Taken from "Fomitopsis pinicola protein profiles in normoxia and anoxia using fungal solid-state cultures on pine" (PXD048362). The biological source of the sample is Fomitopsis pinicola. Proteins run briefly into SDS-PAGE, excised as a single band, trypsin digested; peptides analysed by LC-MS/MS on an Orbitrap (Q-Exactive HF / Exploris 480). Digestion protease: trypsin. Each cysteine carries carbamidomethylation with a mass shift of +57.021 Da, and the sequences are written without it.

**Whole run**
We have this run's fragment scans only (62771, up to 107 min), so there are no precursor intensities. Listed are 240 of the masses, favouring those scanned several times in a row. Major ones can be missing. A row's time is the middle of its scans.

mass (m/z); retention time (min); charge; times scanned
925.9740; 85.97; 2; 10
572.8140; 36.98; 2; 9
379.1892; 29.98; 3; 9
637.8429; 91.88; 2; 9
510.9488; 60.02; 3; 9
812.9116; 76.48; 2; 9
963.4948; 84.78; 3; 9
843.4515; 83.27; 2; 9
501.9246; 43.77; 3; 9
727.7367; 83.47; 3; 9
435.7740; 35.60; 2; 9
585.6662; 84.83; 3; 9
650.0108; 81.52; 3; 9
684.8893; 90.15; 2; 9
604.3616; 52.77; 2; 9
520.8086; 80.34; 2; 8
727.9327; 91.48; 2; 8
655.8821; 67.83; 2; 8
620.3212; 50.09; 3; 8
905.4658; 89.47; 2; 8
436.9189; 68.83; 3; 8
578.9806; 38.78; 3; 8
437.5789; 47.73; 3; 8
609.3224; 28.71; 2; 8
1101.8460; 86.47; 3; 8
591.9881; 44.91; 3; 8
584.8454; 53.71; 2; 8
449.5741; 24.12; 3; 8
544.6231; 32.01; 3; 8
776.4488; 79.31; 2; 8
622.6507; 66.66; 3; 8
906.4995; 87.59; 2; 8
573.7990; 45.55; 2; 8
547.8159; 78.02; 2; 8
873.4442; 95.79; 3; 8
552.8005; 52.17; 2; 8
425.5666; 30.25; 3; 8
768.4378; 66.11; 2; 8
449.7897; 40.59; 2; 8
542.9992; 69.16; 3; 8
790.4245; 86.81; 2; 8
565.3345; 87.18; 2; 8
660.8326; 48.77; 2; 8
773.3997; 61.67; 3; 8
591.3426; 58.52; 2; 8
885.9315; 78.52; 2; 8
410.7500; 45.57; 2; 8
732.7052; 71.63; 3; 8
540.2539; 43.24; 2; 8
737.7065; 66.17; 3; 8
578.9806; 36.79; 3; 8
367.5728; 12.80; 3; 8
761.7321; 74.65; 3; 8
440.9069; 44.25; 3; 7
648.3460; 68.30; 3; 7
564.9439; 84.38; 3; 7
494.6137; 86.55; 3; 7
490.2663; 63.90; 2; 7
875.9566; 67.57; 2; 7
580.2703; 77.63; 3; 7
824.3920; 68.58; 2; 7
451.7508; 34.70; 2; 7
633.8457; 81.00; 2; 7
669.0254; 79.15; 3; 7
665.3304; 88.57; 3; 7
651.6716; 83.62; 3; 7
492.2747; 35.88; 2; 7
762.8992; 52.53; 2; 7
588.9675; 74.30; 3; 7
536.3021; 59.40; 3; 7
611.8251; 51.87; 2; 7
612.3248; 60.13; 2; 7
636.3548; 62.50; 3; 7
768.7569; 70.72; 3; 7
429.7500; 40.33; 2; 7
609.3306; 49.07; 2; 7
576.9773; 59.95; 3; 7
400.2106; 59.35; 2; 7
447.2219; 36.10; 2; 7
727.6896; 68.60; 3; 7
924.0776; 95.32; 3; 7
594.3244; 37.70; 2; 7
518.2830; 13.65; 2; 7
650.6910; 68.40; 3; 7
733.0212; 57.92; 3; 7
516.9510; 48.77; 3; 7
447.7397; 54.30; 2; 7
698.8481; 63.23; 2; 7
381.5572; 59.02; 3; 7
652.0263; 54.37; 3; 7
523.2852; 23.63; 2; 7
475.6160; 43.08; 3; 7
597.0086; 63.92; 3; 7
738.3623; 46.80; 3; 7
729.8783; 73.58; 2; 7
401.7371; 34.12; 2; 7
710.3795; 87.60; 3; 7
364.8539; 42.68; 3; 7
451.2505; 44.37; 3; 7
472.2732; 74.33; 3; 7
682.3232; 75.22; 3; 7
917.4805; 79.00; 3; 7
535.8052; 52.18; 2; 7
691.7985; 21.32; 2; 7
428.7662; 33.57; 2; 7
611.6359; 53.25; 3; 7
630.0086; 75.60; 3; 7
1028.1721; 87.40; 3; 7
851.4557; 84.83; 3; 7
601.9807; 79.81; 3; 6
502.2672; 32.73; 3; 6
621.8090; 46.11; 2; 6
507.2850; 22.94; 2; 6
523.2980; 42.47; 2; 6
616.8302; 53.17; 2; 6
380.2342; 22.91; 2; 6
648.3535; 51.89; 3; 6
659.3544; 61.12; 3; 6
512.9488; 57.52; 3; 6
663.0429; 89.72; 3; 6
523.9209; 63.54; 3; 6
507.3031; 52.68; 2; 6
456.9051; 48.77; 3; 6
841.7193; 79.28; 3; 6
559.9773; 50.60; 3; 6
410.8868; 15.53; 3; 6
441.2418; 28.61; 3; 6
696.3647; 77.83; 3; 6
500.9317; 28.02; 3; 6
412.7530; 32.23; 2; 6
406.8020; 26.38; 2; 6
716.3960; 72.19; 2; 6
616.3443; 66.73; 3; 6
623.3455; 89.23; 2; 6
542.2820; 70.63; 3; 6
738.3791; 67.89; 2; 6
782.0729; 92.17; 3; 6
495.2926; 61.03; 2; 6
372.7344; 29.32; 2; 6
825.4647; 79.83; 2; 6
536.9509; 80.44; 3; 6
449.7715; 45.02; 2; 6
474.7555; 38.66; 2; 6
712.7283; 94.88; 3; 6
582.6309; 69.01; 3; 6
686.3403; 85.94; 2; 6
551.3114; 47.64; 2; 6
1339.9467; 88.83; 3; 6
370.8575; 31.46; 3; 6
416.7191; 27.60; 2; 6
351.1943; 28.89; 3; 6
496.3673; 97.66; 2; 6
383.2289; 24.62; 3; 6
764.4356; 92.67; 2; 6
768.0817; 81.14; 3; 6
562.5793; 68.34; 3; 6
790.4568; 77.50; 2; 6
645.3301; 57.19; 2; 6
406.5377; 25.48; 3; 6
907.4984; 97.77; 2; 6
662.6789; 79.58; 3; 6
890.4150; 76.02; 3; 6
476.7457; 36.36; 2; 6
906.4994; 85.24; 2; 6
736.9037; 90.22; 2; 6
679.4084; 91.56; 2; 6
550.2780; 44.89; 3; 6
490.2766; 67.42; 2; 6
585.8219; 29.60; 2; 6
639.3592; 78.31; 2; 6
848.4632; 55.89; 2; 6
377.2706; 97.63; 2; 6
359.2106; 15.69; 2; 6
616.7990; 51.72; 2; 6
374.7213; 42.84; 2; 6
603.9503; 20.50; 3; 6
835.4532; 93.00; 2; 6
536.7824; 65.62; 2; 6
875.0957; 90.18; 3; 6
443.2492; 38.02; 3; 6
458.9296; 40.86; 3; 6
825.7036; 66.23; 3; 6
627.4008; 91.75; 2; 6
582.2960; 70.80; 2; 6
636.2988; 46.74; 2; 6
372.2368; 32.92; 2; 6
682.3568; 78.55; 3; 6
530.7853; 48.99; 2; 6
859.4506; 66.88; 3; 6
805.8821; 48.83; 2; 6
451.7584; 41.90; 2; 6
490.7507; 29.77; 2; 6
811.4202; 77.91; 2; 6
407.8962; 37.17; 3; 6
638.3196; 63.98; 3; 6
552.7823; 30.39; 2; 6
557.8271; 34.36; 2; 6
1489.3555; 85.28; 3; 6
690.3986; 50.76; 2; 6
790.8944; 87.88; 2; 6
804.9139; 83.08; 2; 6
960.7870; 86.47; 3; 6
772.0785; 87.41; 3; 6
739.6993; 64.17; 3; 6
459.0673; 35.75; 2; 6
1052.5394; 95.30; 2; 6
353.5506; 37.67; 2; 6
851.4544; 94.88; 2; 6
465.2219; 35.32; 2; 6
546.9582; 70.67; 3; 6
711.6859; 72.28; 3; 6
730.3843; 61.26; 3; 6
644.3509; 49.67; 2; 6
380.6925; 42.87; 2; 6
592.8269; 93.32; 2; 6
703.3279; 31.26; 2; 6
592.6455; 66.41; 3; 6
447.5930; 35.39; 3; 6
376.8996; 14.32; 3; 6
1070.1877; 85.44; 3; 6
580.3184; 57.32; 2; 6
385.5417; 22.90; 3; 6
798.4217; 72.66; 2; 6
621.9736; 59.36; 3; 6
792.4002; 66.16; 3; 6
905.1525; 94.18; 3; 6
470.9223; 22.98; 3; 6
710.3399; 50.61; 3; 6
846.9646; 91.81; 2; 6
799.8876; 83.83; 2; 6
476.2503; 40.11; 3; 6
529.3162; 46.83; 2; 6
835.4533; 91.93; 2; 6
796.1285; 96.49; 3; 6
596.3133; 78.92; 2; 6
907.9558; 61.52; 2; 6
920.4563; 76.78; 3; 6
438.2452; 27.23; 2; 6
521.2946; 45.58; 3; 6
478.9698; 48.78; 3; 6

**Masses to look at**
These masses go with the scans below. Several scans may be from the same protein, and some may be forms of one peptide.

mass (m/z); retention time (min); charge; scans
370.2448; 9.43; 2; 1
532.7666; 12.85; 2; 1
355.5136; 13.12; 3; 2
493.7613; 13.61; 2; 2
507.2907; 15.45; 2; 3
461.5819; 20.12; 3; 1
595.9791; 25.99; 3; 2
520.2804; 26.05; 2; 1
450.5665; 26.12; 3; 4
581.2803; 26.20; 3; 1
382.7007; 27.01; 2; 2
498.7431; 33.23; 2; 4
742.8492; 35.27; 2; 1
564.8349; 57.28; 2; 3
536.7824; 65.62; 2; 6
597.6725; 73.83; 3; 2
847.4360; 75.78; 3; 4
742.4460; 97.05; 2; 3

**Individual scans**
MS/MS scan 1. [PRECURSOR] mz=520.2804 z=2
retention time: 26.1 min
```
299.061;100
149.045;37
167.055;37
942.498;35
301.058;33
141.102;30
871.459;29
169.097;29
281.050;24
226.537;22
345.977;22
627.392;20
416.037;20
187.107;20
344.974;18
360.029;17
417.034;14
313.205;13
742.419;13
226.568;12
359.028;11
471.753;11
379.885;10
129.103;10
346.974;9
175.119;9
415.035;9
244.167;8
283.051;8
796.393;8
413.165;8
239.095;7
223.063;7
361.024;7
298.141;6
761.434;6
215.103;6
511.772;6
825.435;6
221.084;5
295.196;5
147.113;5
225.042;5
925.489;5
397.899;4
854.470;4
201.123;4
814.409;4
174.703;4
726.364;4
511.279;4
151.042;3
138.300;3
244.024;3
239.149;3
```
Rank 1: PAEDVRQPK, 0.99
Peaks accounted for: 942.498 is y8; 141.102 is a2; 871.459 is y7; 169.097 is b2; 627.392 is y5; 742.419 is y6; 471.753 is y8++; 129.103 is y1-H2O; 244.167 is y2; 796.393 is b7; 413.165 is b4; 298.141 is b3; 147.113 is y1; 511.279 is precursor-H2O++

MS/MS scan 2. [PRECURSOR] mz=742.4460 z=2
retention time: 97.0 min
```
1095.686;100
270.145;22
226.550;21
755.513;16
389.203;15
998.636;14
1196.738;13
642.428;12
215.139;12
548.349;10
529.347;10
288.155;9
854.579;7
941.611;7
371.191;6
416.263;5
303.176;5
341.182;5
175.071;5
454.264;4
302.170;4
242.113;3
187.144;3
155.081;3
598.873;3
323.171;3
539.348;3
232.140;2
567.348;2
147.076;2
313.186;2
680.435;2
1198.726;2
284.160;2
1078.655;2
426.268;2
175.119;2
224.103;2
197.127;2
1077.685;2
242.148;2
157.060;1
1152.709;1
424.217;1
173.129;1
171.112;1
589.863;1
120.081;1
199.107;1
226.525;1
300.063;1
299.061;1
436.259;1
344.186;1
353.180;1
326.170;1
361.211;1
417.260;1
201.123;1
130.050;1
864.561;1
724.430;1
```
Rank 1: SSITPGSVLILLAGR, 0.99
Peaks accounted for: 1095.686 is y11; 270.145 is b3-H2O; 755.513 is y7; 389.203 is b4; 998.636 is y10; 1196.738 is y12; 642.428 is y6; 215.139 is internal-IT; 548.349 is y11++; 529.347 is y5; 288.155 is b3; 854.579 is y8; 941.611 is y9; 371.191 is b4-H2O; 416.263 is y4; 303.176 is y3; 341.182 is internal-PGSV; 175.071 is b2; 454.264 is internal-PGSVL; 302.170 is internal-SIT; 242.113 is internal-PGS; 187.144 is internal-IT-CO; 155.081 is internal-PG; 598.873 is y12++; 539.348 is y11-H2O++; 232.140 is y2; 567.348 is internal-PGSVLI; 147.076 is a2; 284.160 is internal-SIT-H2O; 1078.655 is y11-NH3; 175.119 is y1; 224.103 is internal-PGS-H2O; 197.127 is internal-IT-H2O; 1077.685 is y11-H2O; 242.148 is internal-LAG; 157.060 is b2-H2O; 173.129 is internal-SI-CO; 171.112 is internal-TP-CO; 589.863 is y12-H2O++; 199.107 is internal-TP; 361.211 is a4; 201.123 is internal-SI

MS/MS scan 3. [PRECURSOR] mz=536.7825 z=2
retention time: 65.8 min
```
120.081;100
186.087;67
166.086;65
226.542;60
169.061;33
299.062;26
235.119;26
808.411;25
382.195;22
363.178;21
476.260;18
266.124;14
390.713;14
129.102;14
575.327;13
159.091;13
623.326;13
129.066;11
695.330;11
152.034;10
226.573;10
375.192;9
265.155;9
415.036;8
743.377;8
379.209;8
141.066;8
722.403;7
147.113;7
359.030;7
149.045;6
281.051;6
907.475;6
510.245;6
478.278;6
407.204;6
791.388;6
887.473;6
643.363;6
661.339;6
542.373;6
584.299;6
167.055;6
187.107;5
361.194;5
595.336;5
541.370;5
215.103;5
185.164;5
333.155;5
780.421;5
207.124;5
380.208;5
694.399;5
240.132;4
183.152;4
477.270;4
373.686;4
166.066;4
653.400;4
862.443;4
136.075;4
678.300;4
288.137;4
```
Rank 1: GQFPHQLVF, 0.99
Peaks accounted for: 120.081 is immonium F; 186.087 is b2; 166.086 is y1; 169.061 is b2-NH3; 235.119 is internal-PH; 808.411 is b7; 363.178 is internal-PHQ; 476.260 is internal-PHQL; 266.124 is internal-HQ; 575.327 is internal-PHQLV; 695.330 is b6; 265.155 is y2; 379.209 is internal-HQL; 907.475 is b8; 510.245 is internal-QFPH; 478.278 is internal-HQLV; 791.388 is b7-NH3; 887.473 is y7; 643.363 is y5; 333.155 is b3; 207.124 is internal-PH-CO; 678.300 is b6-NH3

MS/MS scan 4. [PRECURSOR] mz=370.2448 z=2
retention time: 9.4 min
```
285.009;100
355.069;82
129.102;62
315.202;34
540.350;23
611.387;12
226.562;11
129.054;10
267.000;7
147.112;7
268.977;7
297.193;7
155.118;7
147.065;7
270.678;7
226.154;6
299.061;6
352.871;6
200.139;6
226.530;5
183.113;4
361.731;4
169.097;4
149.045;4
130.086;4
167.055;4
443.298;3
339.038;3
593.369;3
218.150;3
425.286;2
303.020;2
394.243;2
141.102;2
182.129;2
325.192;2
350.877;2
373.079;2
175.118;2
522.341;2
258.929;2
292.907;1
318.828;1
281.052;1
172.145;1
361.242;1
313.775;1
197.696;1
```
Rank 1: KAPKPAK, 0.99
Peaks accounted for: 129.102 is y1-H2O; 315.202 is y3; 540.350 is y5; 611.387 is y6; 147.112 is y1; 297.193 is b3; 270.678 is y5++; 200.139 is b2; 183.113 is b2-NH3; 361.731 is precursor-NH3++; 130.086 is y1-NH3; 443.298 is y4; 593.369 is b6; 218.150 is y2; 425.286 is b4; 394.243 is internal-APKP; 182.129 is b2-H2O; 522.341 is b5; 172.145 is a2; 361.242 is precursor-H2O++

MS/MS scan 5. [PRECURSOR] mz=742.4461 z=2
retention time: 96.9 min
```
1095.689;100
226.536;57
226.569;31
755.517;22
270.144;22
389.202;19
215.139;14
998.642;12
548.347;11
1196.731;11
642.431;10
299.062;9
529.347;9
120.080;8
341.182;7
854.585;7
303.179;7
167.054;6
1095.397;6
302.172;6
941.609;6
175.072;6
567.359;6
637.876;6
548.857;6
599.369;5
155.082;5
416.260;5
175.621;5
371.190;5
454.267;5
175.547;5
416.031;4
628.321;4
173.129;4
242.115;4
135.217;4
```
Same precursor as scan 2 and at about the same time. Recurring here: that scan's y6, y7, y8, y9, y10, y11, y11++ and y12.
Rank 1: SSITPGSVLILLAGR, 0.99
Peaks accounted for: 1095.689 is y11; 755.517 is y7; 270.144 is b3-H2O; 389.202 is b4; 215.139 is internal-IT; 998.642 is y10; 548.347 is y11++; 1196.731 is y12; 642.431 is y6; 529.347 is y5; 341.182 is internal-PGSV; 854.585 is y8; 303.179 is y3; 302.172 is internal-SIT; 941.609 is y9; 175.072 is b2; 155.082 is internal-PG; 416.260 is y4; 371.190 is b4-H2O; 454.267 is internal-PGSVL; 242.115 is internal-PGS

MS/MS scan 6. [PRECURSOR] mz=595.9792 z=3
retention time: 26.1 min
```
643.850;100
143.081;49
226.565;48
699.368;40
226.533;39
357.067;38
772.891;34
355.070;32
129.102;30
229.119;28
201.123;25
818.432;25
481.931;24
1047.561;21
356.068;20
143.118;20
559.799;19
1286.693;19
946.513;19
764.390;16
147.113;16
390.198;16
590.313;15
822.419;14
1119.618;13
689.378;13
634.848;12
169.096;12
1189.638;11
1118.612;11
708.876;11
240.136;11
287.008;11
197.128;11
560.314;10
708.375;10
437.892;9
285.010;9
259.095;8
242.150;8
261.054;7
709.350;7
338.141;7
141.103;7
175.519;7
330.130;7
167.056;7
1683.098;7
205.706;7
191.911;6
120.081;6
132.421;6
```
Rank 1: AAVEEPAATKEVTVGGEK, 0.99
Peaks accounted for: 643.850 is y13++; 143.081 is b2; 699.368 is y14-H2O++; 772.891 is y15++; 129.102 is y1-H2O; 229.119 is internal-VE; 201.123 is internal-VT; 818.432 is y8; 1047.561 is y10; 559.799 is y11++; 1286.693 is y13; 946.513 is y9; 764.390 is y15-NH3++; 147.113 is y1; 390.198 is y4; 590.313 is y6; 822.419 is y16++; 1119.618 is y11 13C; 689.378 is y7; 634.848 is y13-H2O++; 169.096 is internal-PA; 1189.638 is y12; 1118.612 is y11; 708.876 is y14++ 13C; 240.136 is internal-PAA; 708.375 is y14++; 242.150 is b3; 141.103 is internal-PA-CO

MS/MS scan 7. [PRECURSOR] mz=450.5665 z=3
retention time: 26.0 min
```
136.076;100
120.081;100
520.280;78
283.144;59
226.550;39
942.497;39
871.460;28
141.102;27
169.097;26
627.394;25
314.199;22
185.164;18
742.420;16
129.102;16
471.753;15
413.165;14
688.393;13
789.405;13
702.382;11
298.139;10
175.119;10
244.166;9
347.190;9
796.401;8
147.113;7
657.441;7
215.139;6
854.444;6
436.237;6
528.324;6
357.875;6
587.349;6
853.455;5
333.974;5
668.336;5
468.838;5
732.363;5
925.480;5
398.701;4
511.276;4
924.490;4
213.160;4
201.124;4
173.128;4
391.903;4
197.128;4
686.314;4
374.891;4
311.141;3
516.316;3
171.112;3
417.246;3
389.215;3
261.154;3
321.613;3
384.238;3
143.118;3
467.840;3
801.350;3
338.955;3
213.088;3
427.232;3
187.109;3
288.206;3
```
Against scan 1, the neutral mass is about 310.13 Da heavier. Shared peaks include that scan's y1, y2, y5, y6, y7, y8 and y8++.
Rank 1: FYPAEDVRQPK, 0.99
Peaks accounted for: 136.076 is immonium Y; 120.081 is immonium F; 520.280 is y9++; 283.144 is a2; 942.497 is y8; 871.460 is y7; 141.102 is internal-PA-CO; 169.097 is internal-PA; 627.394 is y5; 314.199 is y5++; 742.420 is y6; 129.102 is y1-H2O; 471.753 is y8++; 413.165 is internal-PAED; 298.139 is internal-PAE; 244.166 is y2; 347.190 is y9+++; 147.113 is y1; 854.444 is y7-NH3; 436.237 is y7++; 528.324 is y4; 853.455 is y7-H2O; 668.336 is internal-PAEDVR; 925.480 is y8-NH3; 511.276 is y9-H2O++; 924.490 is y8-H2O; 311.141 is b2; 384.238 is internal-VRQ; 427.232 is y7-H2O++

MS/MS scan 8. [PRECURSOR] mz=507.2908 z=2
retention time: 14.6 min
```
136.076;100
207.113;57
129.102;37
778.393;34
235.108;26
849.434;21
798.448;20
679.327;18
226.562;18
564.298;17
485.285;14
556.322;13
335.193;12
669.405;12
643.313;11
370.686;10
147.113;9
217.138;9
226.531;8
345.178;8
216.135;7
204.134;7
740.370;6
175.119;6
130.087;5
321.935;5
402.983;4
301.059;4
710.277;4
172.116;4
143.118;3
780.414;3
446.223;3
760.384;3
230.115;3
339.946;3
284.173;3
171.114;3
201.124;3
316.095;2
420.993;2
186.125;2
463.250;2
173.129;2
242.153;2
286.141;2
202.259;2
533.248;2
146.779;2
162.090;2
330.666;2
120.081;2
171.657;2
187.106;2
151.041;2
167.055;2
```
Rank 1: SKEIAPGVGR, 0.90
Peaks accounted for: 798.448 is y8; 485.285 is y5; 556.322 is y6; 669.405 is y7; 345.178 is b3; 216.135 is b2; 175.119 is y1
Apparently also in the isolation window: YAVDTQSTK/2 at m/z 506.75, with 147.113 is y1; 235.108 is b2; 335.193 is y3; 463.250 is y4; 564.298 is y5; 679.327 is y6; 778.393 is y7; 849.434 is y8

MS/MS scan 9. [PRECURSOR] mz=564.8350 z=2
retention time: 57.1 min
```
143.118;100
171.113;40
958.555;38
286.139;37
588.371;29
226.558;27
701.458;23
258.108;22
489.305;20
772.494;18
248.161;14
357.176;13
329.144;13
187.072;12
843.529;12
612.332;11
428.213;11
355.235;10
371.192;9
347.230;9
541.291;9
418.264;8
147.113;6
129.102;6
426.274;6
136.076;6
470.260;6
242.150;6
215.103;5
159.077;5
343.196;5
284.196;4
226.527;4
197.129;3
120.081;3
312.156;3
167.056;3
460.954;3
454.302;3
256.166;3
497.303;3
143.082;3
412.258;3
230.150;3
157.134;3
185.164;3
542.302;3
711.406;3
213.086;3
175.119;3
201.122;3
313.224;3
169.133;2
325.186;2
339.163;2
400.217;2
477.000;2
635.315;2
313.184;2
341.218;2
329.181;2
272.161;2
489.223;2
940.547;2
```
Rank 1: AVDAAIVAAVTK, 0.99
Peaks accounted for: 143.118 is a2; 171.113 is b2; 958.555 is y10; 286.139 is b3; 588.371 is y6; 701.458 is y7; 258.108 is internal-DAA; 489.305 is y5; 772.494 is y8; 248.161 is y2; 357.176 is b4; 187.072 is internal-DA; 843.529 is y9; 428.213 is b5; 355.235 is internal-AAIV; 371.192 is internal-DAAI; 347.230 is y3; 541.291 is b6; 418.264 is y4; 147.113 is y1; 129.102 is y1-H2O; 242.150 is internal-VAA; 215.103 is internal-VD; 159.077 is internal-DA-CO; 343.196 is internal-AAVT; 284.196 is internal-AIV; 256.166 is internal-AAI; 143.082 is internal-AA; 230.150 is y2-H2O; 711.406 is b8; 201.122 is internal-VT; 339.163 is b4-H2O; 400.217 is a5; 341.218 is internal-VAAV; 329.181 is a4; 272.161 is internal-AVT; 940.547 is y10-H2O

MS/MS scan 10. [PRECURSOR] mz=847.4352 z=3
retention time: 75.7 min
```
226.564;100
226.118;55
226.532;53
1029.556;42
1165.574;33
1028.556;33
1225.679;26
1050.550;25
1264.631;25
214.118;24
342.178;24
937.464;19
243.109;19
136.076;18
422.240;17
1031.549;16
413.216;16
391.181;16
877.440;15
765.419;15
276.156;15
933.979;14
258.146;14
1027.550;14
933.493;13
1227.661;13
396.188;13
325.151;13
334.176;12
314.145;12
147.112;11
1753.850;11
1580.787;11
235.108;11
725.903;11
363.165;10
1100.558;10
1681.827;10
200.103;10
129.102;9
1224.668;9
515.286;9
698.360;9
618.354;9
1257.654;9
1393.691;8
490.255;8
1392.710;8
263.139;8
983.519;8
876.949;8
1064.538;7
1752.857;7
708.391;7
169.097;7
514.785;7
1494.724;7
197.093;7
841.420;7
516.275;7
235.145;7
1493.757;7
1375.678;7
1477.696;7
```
Rank 1: VNQAYVIATSTQVDLGDFKVDEK, 0.99
Peaks accounted for: 1029.556 is b10-H2O; 1165.574 is y10; 1050.550 is y9; 1264.631 is y11; 214.118 is b2; 342.178 is b3; 937.464 is y8; 243.109 is internal-NQ; 136.076 is immonium Y; 413.216 is b4; 391.181 is y3; 765.419 is y6; 276.156 is y2; 258.146 is y2-H2O; 933.493 is y17++; 396.188 is b4-NH3; 325.151 is b3-NH3; 334.176 is internal-AYV; 314.145 is internal-NQA; 147.112 is y1; 1753.850 is y16 13C; 1580.787 is y14; 235.108 is internal-AY; 363.165 is internal-QAY; 1681.827 is y15; 200.103 is internal-QA; 129.102 is y1-H2O; 618.354 is y5; 490.255 is y4; 1392.710 is y12; 263.139 is internal-YV; 876.949 is y16++; 1064.538 is y19++; 1752.857 is y16; 197.093 is b2-NH3; 841.420 is y15++; 235.145 is internal-YV-CO; 1493.757 is y13; 1375.678 is y12-NH3

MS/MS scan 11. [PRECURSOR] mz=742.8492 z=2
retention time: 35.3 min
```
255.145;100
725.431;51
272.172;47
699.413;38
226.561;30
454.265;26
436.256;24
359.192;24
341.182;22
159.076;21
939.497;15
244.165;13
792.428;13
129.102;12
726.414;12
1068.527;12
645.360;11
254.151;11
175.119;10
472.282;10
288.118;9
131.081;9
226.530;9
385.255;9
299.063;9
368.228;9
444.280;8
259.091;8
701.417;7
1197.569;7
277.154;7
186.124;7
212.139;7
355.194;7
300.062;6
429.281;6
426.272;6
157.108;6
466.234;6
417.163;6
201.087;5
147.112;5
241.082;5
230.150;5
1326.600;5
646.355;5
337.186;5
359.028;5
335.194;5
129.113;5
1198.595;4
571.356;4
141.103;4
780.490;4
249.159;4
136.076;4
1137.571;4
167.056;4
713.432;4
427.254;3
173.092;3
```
Rank 1: SAEEEFFSEGKPK, 0.99
Peaks accounted for: 159.076 is b2; 939.497 is y8; 244.165 is y2; 792.428 is y7; 129.102 is y1-H2O; 1068.527 is y9; 645.360 is y6; 288.118 is b3; 131.081 is a2; 1197.569 is y10; 429.281 is y4; 417.163 is b4; 147.112 is y1; 1326.600 is y11

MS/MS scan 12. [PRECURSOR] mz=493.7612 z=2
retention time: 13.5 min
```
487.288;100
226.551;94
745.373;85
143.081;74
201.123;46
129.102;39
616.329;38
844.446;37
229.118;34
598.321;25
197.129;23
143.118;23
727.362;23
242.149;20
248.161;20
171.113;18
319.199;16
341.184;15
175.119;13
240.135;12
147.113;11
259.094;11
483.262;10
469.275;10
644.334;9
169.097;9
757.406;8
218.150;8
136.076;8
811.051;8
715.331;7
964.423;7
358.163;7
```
Compared with scan 6, the neutral mass is about 799.41 Da lighter. Recurring here: scan 6's b2, b3 and y1. Shifted by that mass: that scan's y11 to 319.199 (y3 here), y13 to 487.288 (y5 here).
Rank 1: AAVEEPAATK, 0.99
Peaks accounted for: 487.288 is y5; 745.373 is y7; 143.081 is b2; 201.123 is internal-VE-CO; 129.102 is y1-H2O; 616.329 is y6; 844.446 is y8; 229.118 is internal-VE; 598.321 is y6-H2O; 143.118 is internal-AV-CO; 727.362 is y7-H2O; 242.149 is b3; 248.161 is y2; 171.113 is internal-AV; 319.199 is y3; 341.184 is internal-PAAT; 240.135 is internal-PAA; 147.113 is y1; 259.094 is internal-EE; 469.275 is y5-H2O; 169.097 is internal-PA; 358.163 is internal-VEE

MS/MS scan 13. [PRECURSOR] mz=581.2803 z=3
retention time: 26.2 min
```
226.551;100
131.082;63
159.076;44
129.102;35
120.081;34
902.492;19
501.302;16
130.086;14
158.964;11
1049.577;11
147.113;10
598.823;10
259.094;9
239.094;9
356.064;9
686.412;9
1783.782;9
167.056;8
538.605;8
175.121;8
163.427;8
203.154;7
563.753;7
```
Against scan 11, this peptide measures about 257.14 Da heavier. Shared peaks include that scan's b2 and y1. Moved by the same mass: scan 11's y2 to 501.302 (y4 here), y4 to 686.412 (y6 here), y6 to 902.492 (y8 here).
Rank 1: SAEEEFFSEGKPKEK, 0.99
Peaks accounted for: 131.082 is a2; 159.076 is b2; 129.102 is y1-H2O; 120.081 is immonium F; 902.492 is y8; 501.302 is y4; 130.086 is y1-NH3; 147.113 is y1; 598.823 is y10++; 259.094 is internal-EE; 686.412 is y6

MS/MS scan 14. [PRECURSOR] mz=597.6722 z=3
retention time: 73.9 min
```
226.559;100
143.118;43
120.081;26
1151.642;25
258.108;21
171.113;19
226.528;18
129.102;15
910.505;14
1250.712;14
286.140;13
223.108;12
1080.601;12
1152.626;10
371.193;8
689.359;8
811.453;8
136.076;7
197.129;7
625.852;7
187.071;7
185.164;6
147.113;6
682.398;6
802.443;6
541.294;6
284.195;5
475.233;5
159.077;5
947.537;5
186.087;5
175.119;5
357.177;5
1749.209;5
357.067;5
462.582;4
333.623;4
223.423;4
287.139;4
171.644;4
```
Against scan 9, the neutral mass is about 662.34 Da heavier. The peaks in common include scan 9's b2, b3, b4 and b6. Shifted by that mass: that scan's y2 to 910.505 (y7 here), y4 to 1080.601 (y9 here), y5 to 1151.642 (y10 here), y6 to 1250.712 (y11 here).
Rank 1: AVDAAIVAAVTKTEYLR, 0.99
Peaks accounted for: 143.118 is a2; 1151.642 is y10; 258.108 is internal-DAA; 171.113 is b2; 910.505 is y7; 1250.712 is y11; 286.140 is b3; 1080.601 is y9; 371.193 is internal-DAAI; 136.076 is immonium Y; 625.852 is y11++; 682.398 is y12++; 802.443 is y15-NH3++; 541.294 is b6; 284.195 is internal-AIV; 175.119 is y1; 357.177 is b4

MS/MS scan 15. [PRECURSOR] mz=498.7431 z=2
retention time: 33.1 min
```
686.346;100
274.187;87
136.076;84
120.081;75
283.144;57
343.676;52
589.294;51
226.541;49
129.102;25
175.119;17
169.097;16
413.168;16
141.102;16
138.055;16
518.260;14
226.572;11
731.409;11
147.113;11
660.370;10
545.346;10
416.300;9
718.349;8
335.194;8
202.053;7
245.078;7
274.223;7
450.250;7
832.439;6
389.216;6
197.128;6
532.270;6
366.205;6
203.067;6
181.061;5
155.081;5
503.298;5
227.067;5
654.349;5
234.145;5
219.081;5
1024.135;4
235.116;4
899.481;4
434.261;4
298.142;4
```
Relative to scan 7, the neutral mass is about 353.21 Da lighter. Shifted by that mass: that scan's y4 to 175.119 (y1 here), y5 to 274.187 (y2 here), y6 to 389.216 (y3 here), y7 to 518.260 (y4 here), y8 to 589.294 (y5 here).
Rank 1: FYPAEDVR, 0.99
Peaks accounted for: 686.346 is y6; 274.187 is y2; 136.076 is immonium Y; 120.081 is immonium F; 283.144 is a2; 343.676 is y6++; 589.294 is y5; 175.119 is y1; 169.097 is internal-PA; 413.168 is internal-PAED; 141.102 is internal-PA-CO; 518.260 is y4; 245.078 is internal-ED; 389.216 is y3; 227.067 is internal-ED-H2O; 298.142 is internal-PAE

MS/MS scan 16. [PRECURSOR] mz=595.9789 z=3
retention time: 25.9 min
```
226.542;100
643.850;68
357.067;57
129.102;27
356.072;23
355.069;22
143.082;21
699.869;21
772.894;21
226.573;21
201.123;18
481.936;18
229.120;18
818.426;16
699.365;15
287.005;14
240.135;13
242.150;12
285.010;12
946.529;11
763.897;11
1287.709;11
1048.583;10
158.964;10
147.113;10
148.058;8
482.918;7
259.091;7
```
Same precursor as scan 6 and at about the same time. The peaks in common include that scan's b2, b3, y1, y8, y9, y13++ and y15++.
Rank 1: AAVEEPAATKEVTVGGEK, 0.90
Peaks accounted for: 643.850 is y13++; 129.102 is y1-H2O; 143.082 is b2; 699.869 is y14-H2O++ 13C; 772.894 is y15++; 818.426 is y8; 699.365 is y14-H2O++; 240.135 is internal-PAA; 242.150 is b3; 946.529 is y9; 147.113 is y1

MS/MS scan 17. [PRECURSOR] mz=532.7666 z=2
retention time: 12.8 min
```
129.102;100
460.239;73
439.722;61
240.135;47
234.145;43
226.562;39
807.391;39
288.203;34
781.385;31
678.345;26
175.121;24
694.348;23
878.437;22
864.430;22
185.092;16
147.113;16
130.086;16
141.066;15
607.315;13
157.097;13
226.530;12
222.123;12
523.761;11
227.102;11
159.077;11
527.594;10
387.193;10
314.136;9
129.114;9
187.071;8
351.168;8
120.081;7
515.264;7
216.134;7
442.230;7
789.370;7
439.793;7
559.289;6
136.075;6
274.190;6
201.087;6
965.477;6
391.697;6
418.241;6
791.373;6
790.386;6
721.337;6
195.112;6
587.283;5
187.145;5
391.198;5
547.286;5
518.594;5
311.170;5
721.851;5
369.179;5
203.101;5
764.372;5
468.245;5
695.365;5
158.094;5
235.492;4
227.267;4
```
Rank 1: EKEAFPESK, 0.99
Peaks accounted for: 129.102 is y1-H2O; 460.239 is y4; 240.135 is b2-H2O; 234.145 is y2; 807.391 is y7; 678.345 is y6; 147.113 is y1; 130.086 is y1-NH3; 607.315 is y5; 523.761 is precursor-H2O++; 387.193 is b3; 314.136 is internal-PES; 120.081 is immonium F; 216.134 is y2-H2O; 442.230 is y4-H2O; 789.370 is y7-H2O; 587.283 is b5-H2O; 369.179 is b3-H2O; 468.245 is y8++

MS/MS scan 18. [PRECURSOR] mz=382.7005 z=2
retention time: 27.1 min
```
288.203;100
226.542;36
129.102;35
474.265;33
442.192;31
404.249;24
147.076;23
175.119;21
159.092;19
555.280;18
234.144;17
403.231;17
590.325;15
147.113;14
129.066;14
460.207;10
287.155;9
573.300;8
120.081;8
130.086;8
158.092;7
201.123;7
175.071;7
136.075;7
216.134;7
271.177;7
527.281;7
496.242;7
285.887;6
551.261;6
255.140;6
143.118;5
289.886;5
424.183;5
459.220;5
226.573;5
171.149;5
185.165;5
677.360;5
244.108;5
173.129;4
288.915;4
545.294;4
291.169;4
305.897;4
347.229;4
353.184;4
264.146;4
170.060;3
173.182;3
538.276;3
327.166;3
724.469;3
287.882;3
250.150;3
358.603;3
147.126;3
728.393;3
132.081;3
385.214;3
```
Rank 1: SSWGLSK, 0.95
Peaks accounted for: 129.102 is y1-H2O; 404.249 is y4; 147.076 is a2; 159.092 is immonium W; 234.144 is y2; 590.325 is y5; 147.113 is y1; 287.155 is y5-NH3++; 573.300 is y5-NH3; 130.086 is y1-NH3; 175.071 is b2; 216.134 is y2-H2O; 677.360 is y6; 347.229 is y3

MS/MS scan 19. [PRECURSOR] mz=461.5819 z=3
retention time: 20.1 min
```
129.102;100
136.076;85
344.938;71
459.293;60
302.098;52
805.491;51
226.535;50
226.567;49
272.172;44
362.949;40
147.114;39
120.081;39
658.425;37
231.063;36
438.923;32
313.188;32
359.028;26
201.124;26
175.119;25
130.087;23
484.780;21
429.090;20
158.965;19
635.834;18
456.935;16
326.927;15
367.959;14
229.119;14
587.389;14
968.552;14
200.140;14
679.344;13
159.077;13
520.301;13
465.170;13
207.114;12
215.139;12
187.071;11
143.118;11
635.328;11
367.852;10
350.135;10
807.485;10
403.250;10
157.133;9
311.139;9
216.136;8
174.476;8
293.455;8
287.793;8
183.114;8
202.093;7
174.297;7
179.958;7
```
Rank 1: IDDAYFAKPSKK, 0.99
Peaks accounted for: 129.102 is y1-H2O; 136.076 is immonium Y; 459.293 is y4; 302.098 is internal-DDA; 805.491 is y7; 147.114 is y1; 120.081 is immonium F; 658.425 is y6; 313.188 is internal-KPS; 201.124 is a2; 130.087 is y1-NH3; 484.780 is y8++; 229.119 is b2; 587.389 is y5; 968.552 is y8; 520.301 is y9++; 635.328 is y11++; 350.135 is internal-DAY; 403.250 is y7++

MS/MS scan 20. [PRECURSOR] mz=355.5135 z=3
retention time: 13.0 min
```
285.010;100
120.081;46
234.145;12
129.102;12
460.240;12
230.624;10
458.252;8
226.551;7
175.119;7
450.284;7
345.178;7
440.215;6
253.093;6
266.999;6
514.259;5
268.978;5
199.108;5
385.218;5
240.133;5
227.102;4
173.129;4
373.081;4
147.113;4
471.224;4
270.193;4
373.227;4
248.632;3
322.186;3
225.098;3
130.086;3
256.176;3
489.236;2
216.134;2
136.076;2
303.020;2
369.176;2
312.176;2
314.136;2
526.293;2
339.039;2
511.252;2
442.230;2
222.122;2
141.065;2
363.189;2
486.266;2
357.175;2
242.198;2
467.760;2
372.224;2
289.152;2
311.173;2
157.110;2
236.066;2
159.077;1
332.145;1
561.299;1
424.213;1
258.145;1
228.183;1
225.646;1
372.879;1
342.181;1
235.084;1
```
Same neutral mass as scan 17, at another charge and at about the same time. Shared peaks include scan 17's y1, y2 and y4.
Rank 1: EKEAFPESK, 0.99
Peaks accounted for: 120.081 is immonium F; 234.145 is y2; 129.102 is y1-H2O; 460.240 is y4; 230.624 is y4++; 345.178 is y3-H2O; 440.215 is b4-H2O; 240.133 is b2-H2O; 147.113 is y1; 130.086 is y1-NH3; 216.134 is y2-H2O; 369.176 is b3-H2O; 314.136 is internal-PES; 442.230 is y4-H2O; 363.189 is y3; 258.145 is b2

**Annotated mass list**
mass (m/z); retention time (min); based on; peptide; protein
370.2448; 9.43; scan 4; KAPKPAK; 60S ribosomal protein L6 (S8EKC1)
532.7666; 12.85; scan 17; EKEAFPESK; 60S ribosomal protein L6 (S8EKC1)
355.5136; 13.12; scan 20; EKEAFPESK; 60S ribosomal protein L6 (S8EKC1)
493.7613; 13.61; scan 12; AAVEEPAATK; 60S ribosomal protein L6 (S8EKC1)
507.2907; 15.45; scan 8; SKEIAPGVGR; 60S ribosomal protein L6 (S8EKC1)
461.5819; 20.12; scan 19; IDDAYFAKPSKK; 60S ribosomal protein L6 (S8EKC1)
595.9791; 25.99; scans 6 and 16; AAVEEPAATKEVTVGGEK; 60S ribosomal protein L6 (S8EKC1)
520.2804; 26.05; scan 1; PAEDVRQPK; 60S ribosomal protein L6 (S8EKC1)
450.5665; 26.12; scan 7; FYPAEDVRQPK; 60S ribosomal protein L6 (S8EKC1)
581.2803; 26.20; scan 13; SAEEEFFSEGKPKEK; 60S ribosomal protein L6 (S8EKC1)
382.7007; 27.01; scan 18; SSWGLSK; 60S ribosomal protein L6 (S8EKC1)
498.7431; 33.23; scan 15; FYPAEDVR; 60S ribosomal protein L6 (S8EKC1)
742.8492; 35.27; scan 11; SAEEEFFSEGKPK; 60S ribosomal protein L6 (S8EKC1)
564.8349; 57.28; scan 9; AVDAAIVAAVTK; 60S ribosomal protein L6 (S8EKC1)
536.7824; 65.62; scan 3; GQFPHQLVF; 60S ribosomal protein L6 (S8EKC1)
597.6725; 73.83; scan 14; AVDAAIVAAVTKTEYLR; 60S ribosomal protein L6 (S8EKC1)
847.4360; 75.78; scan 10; VNQAYVIATSTQVDLGDFKVDEK; 60S ribosomal protein L6 (S8EKC1)
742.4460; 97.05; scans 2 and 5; SSITPGSVLILLAGR; 60S ribosomal protein L6 (S8EKC1)

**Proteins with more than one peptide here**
- Scans 1, 2, 3, 4, 5, 6, 7, 8, 9, 10, 11, 12, 13, 14, 15, 16, 17, 18, 19 and 20: 17 peptides of 60S ribosomal protein L6 (FOMPIDRAFT_1022302, S8EKC1, Fomitopsis schrenkii). These scans cover residues 4-13, 35-52, 67-77, 81-87, 90-104, 137-171, 175-196, 202-218 and 223-238 of its 238 residues.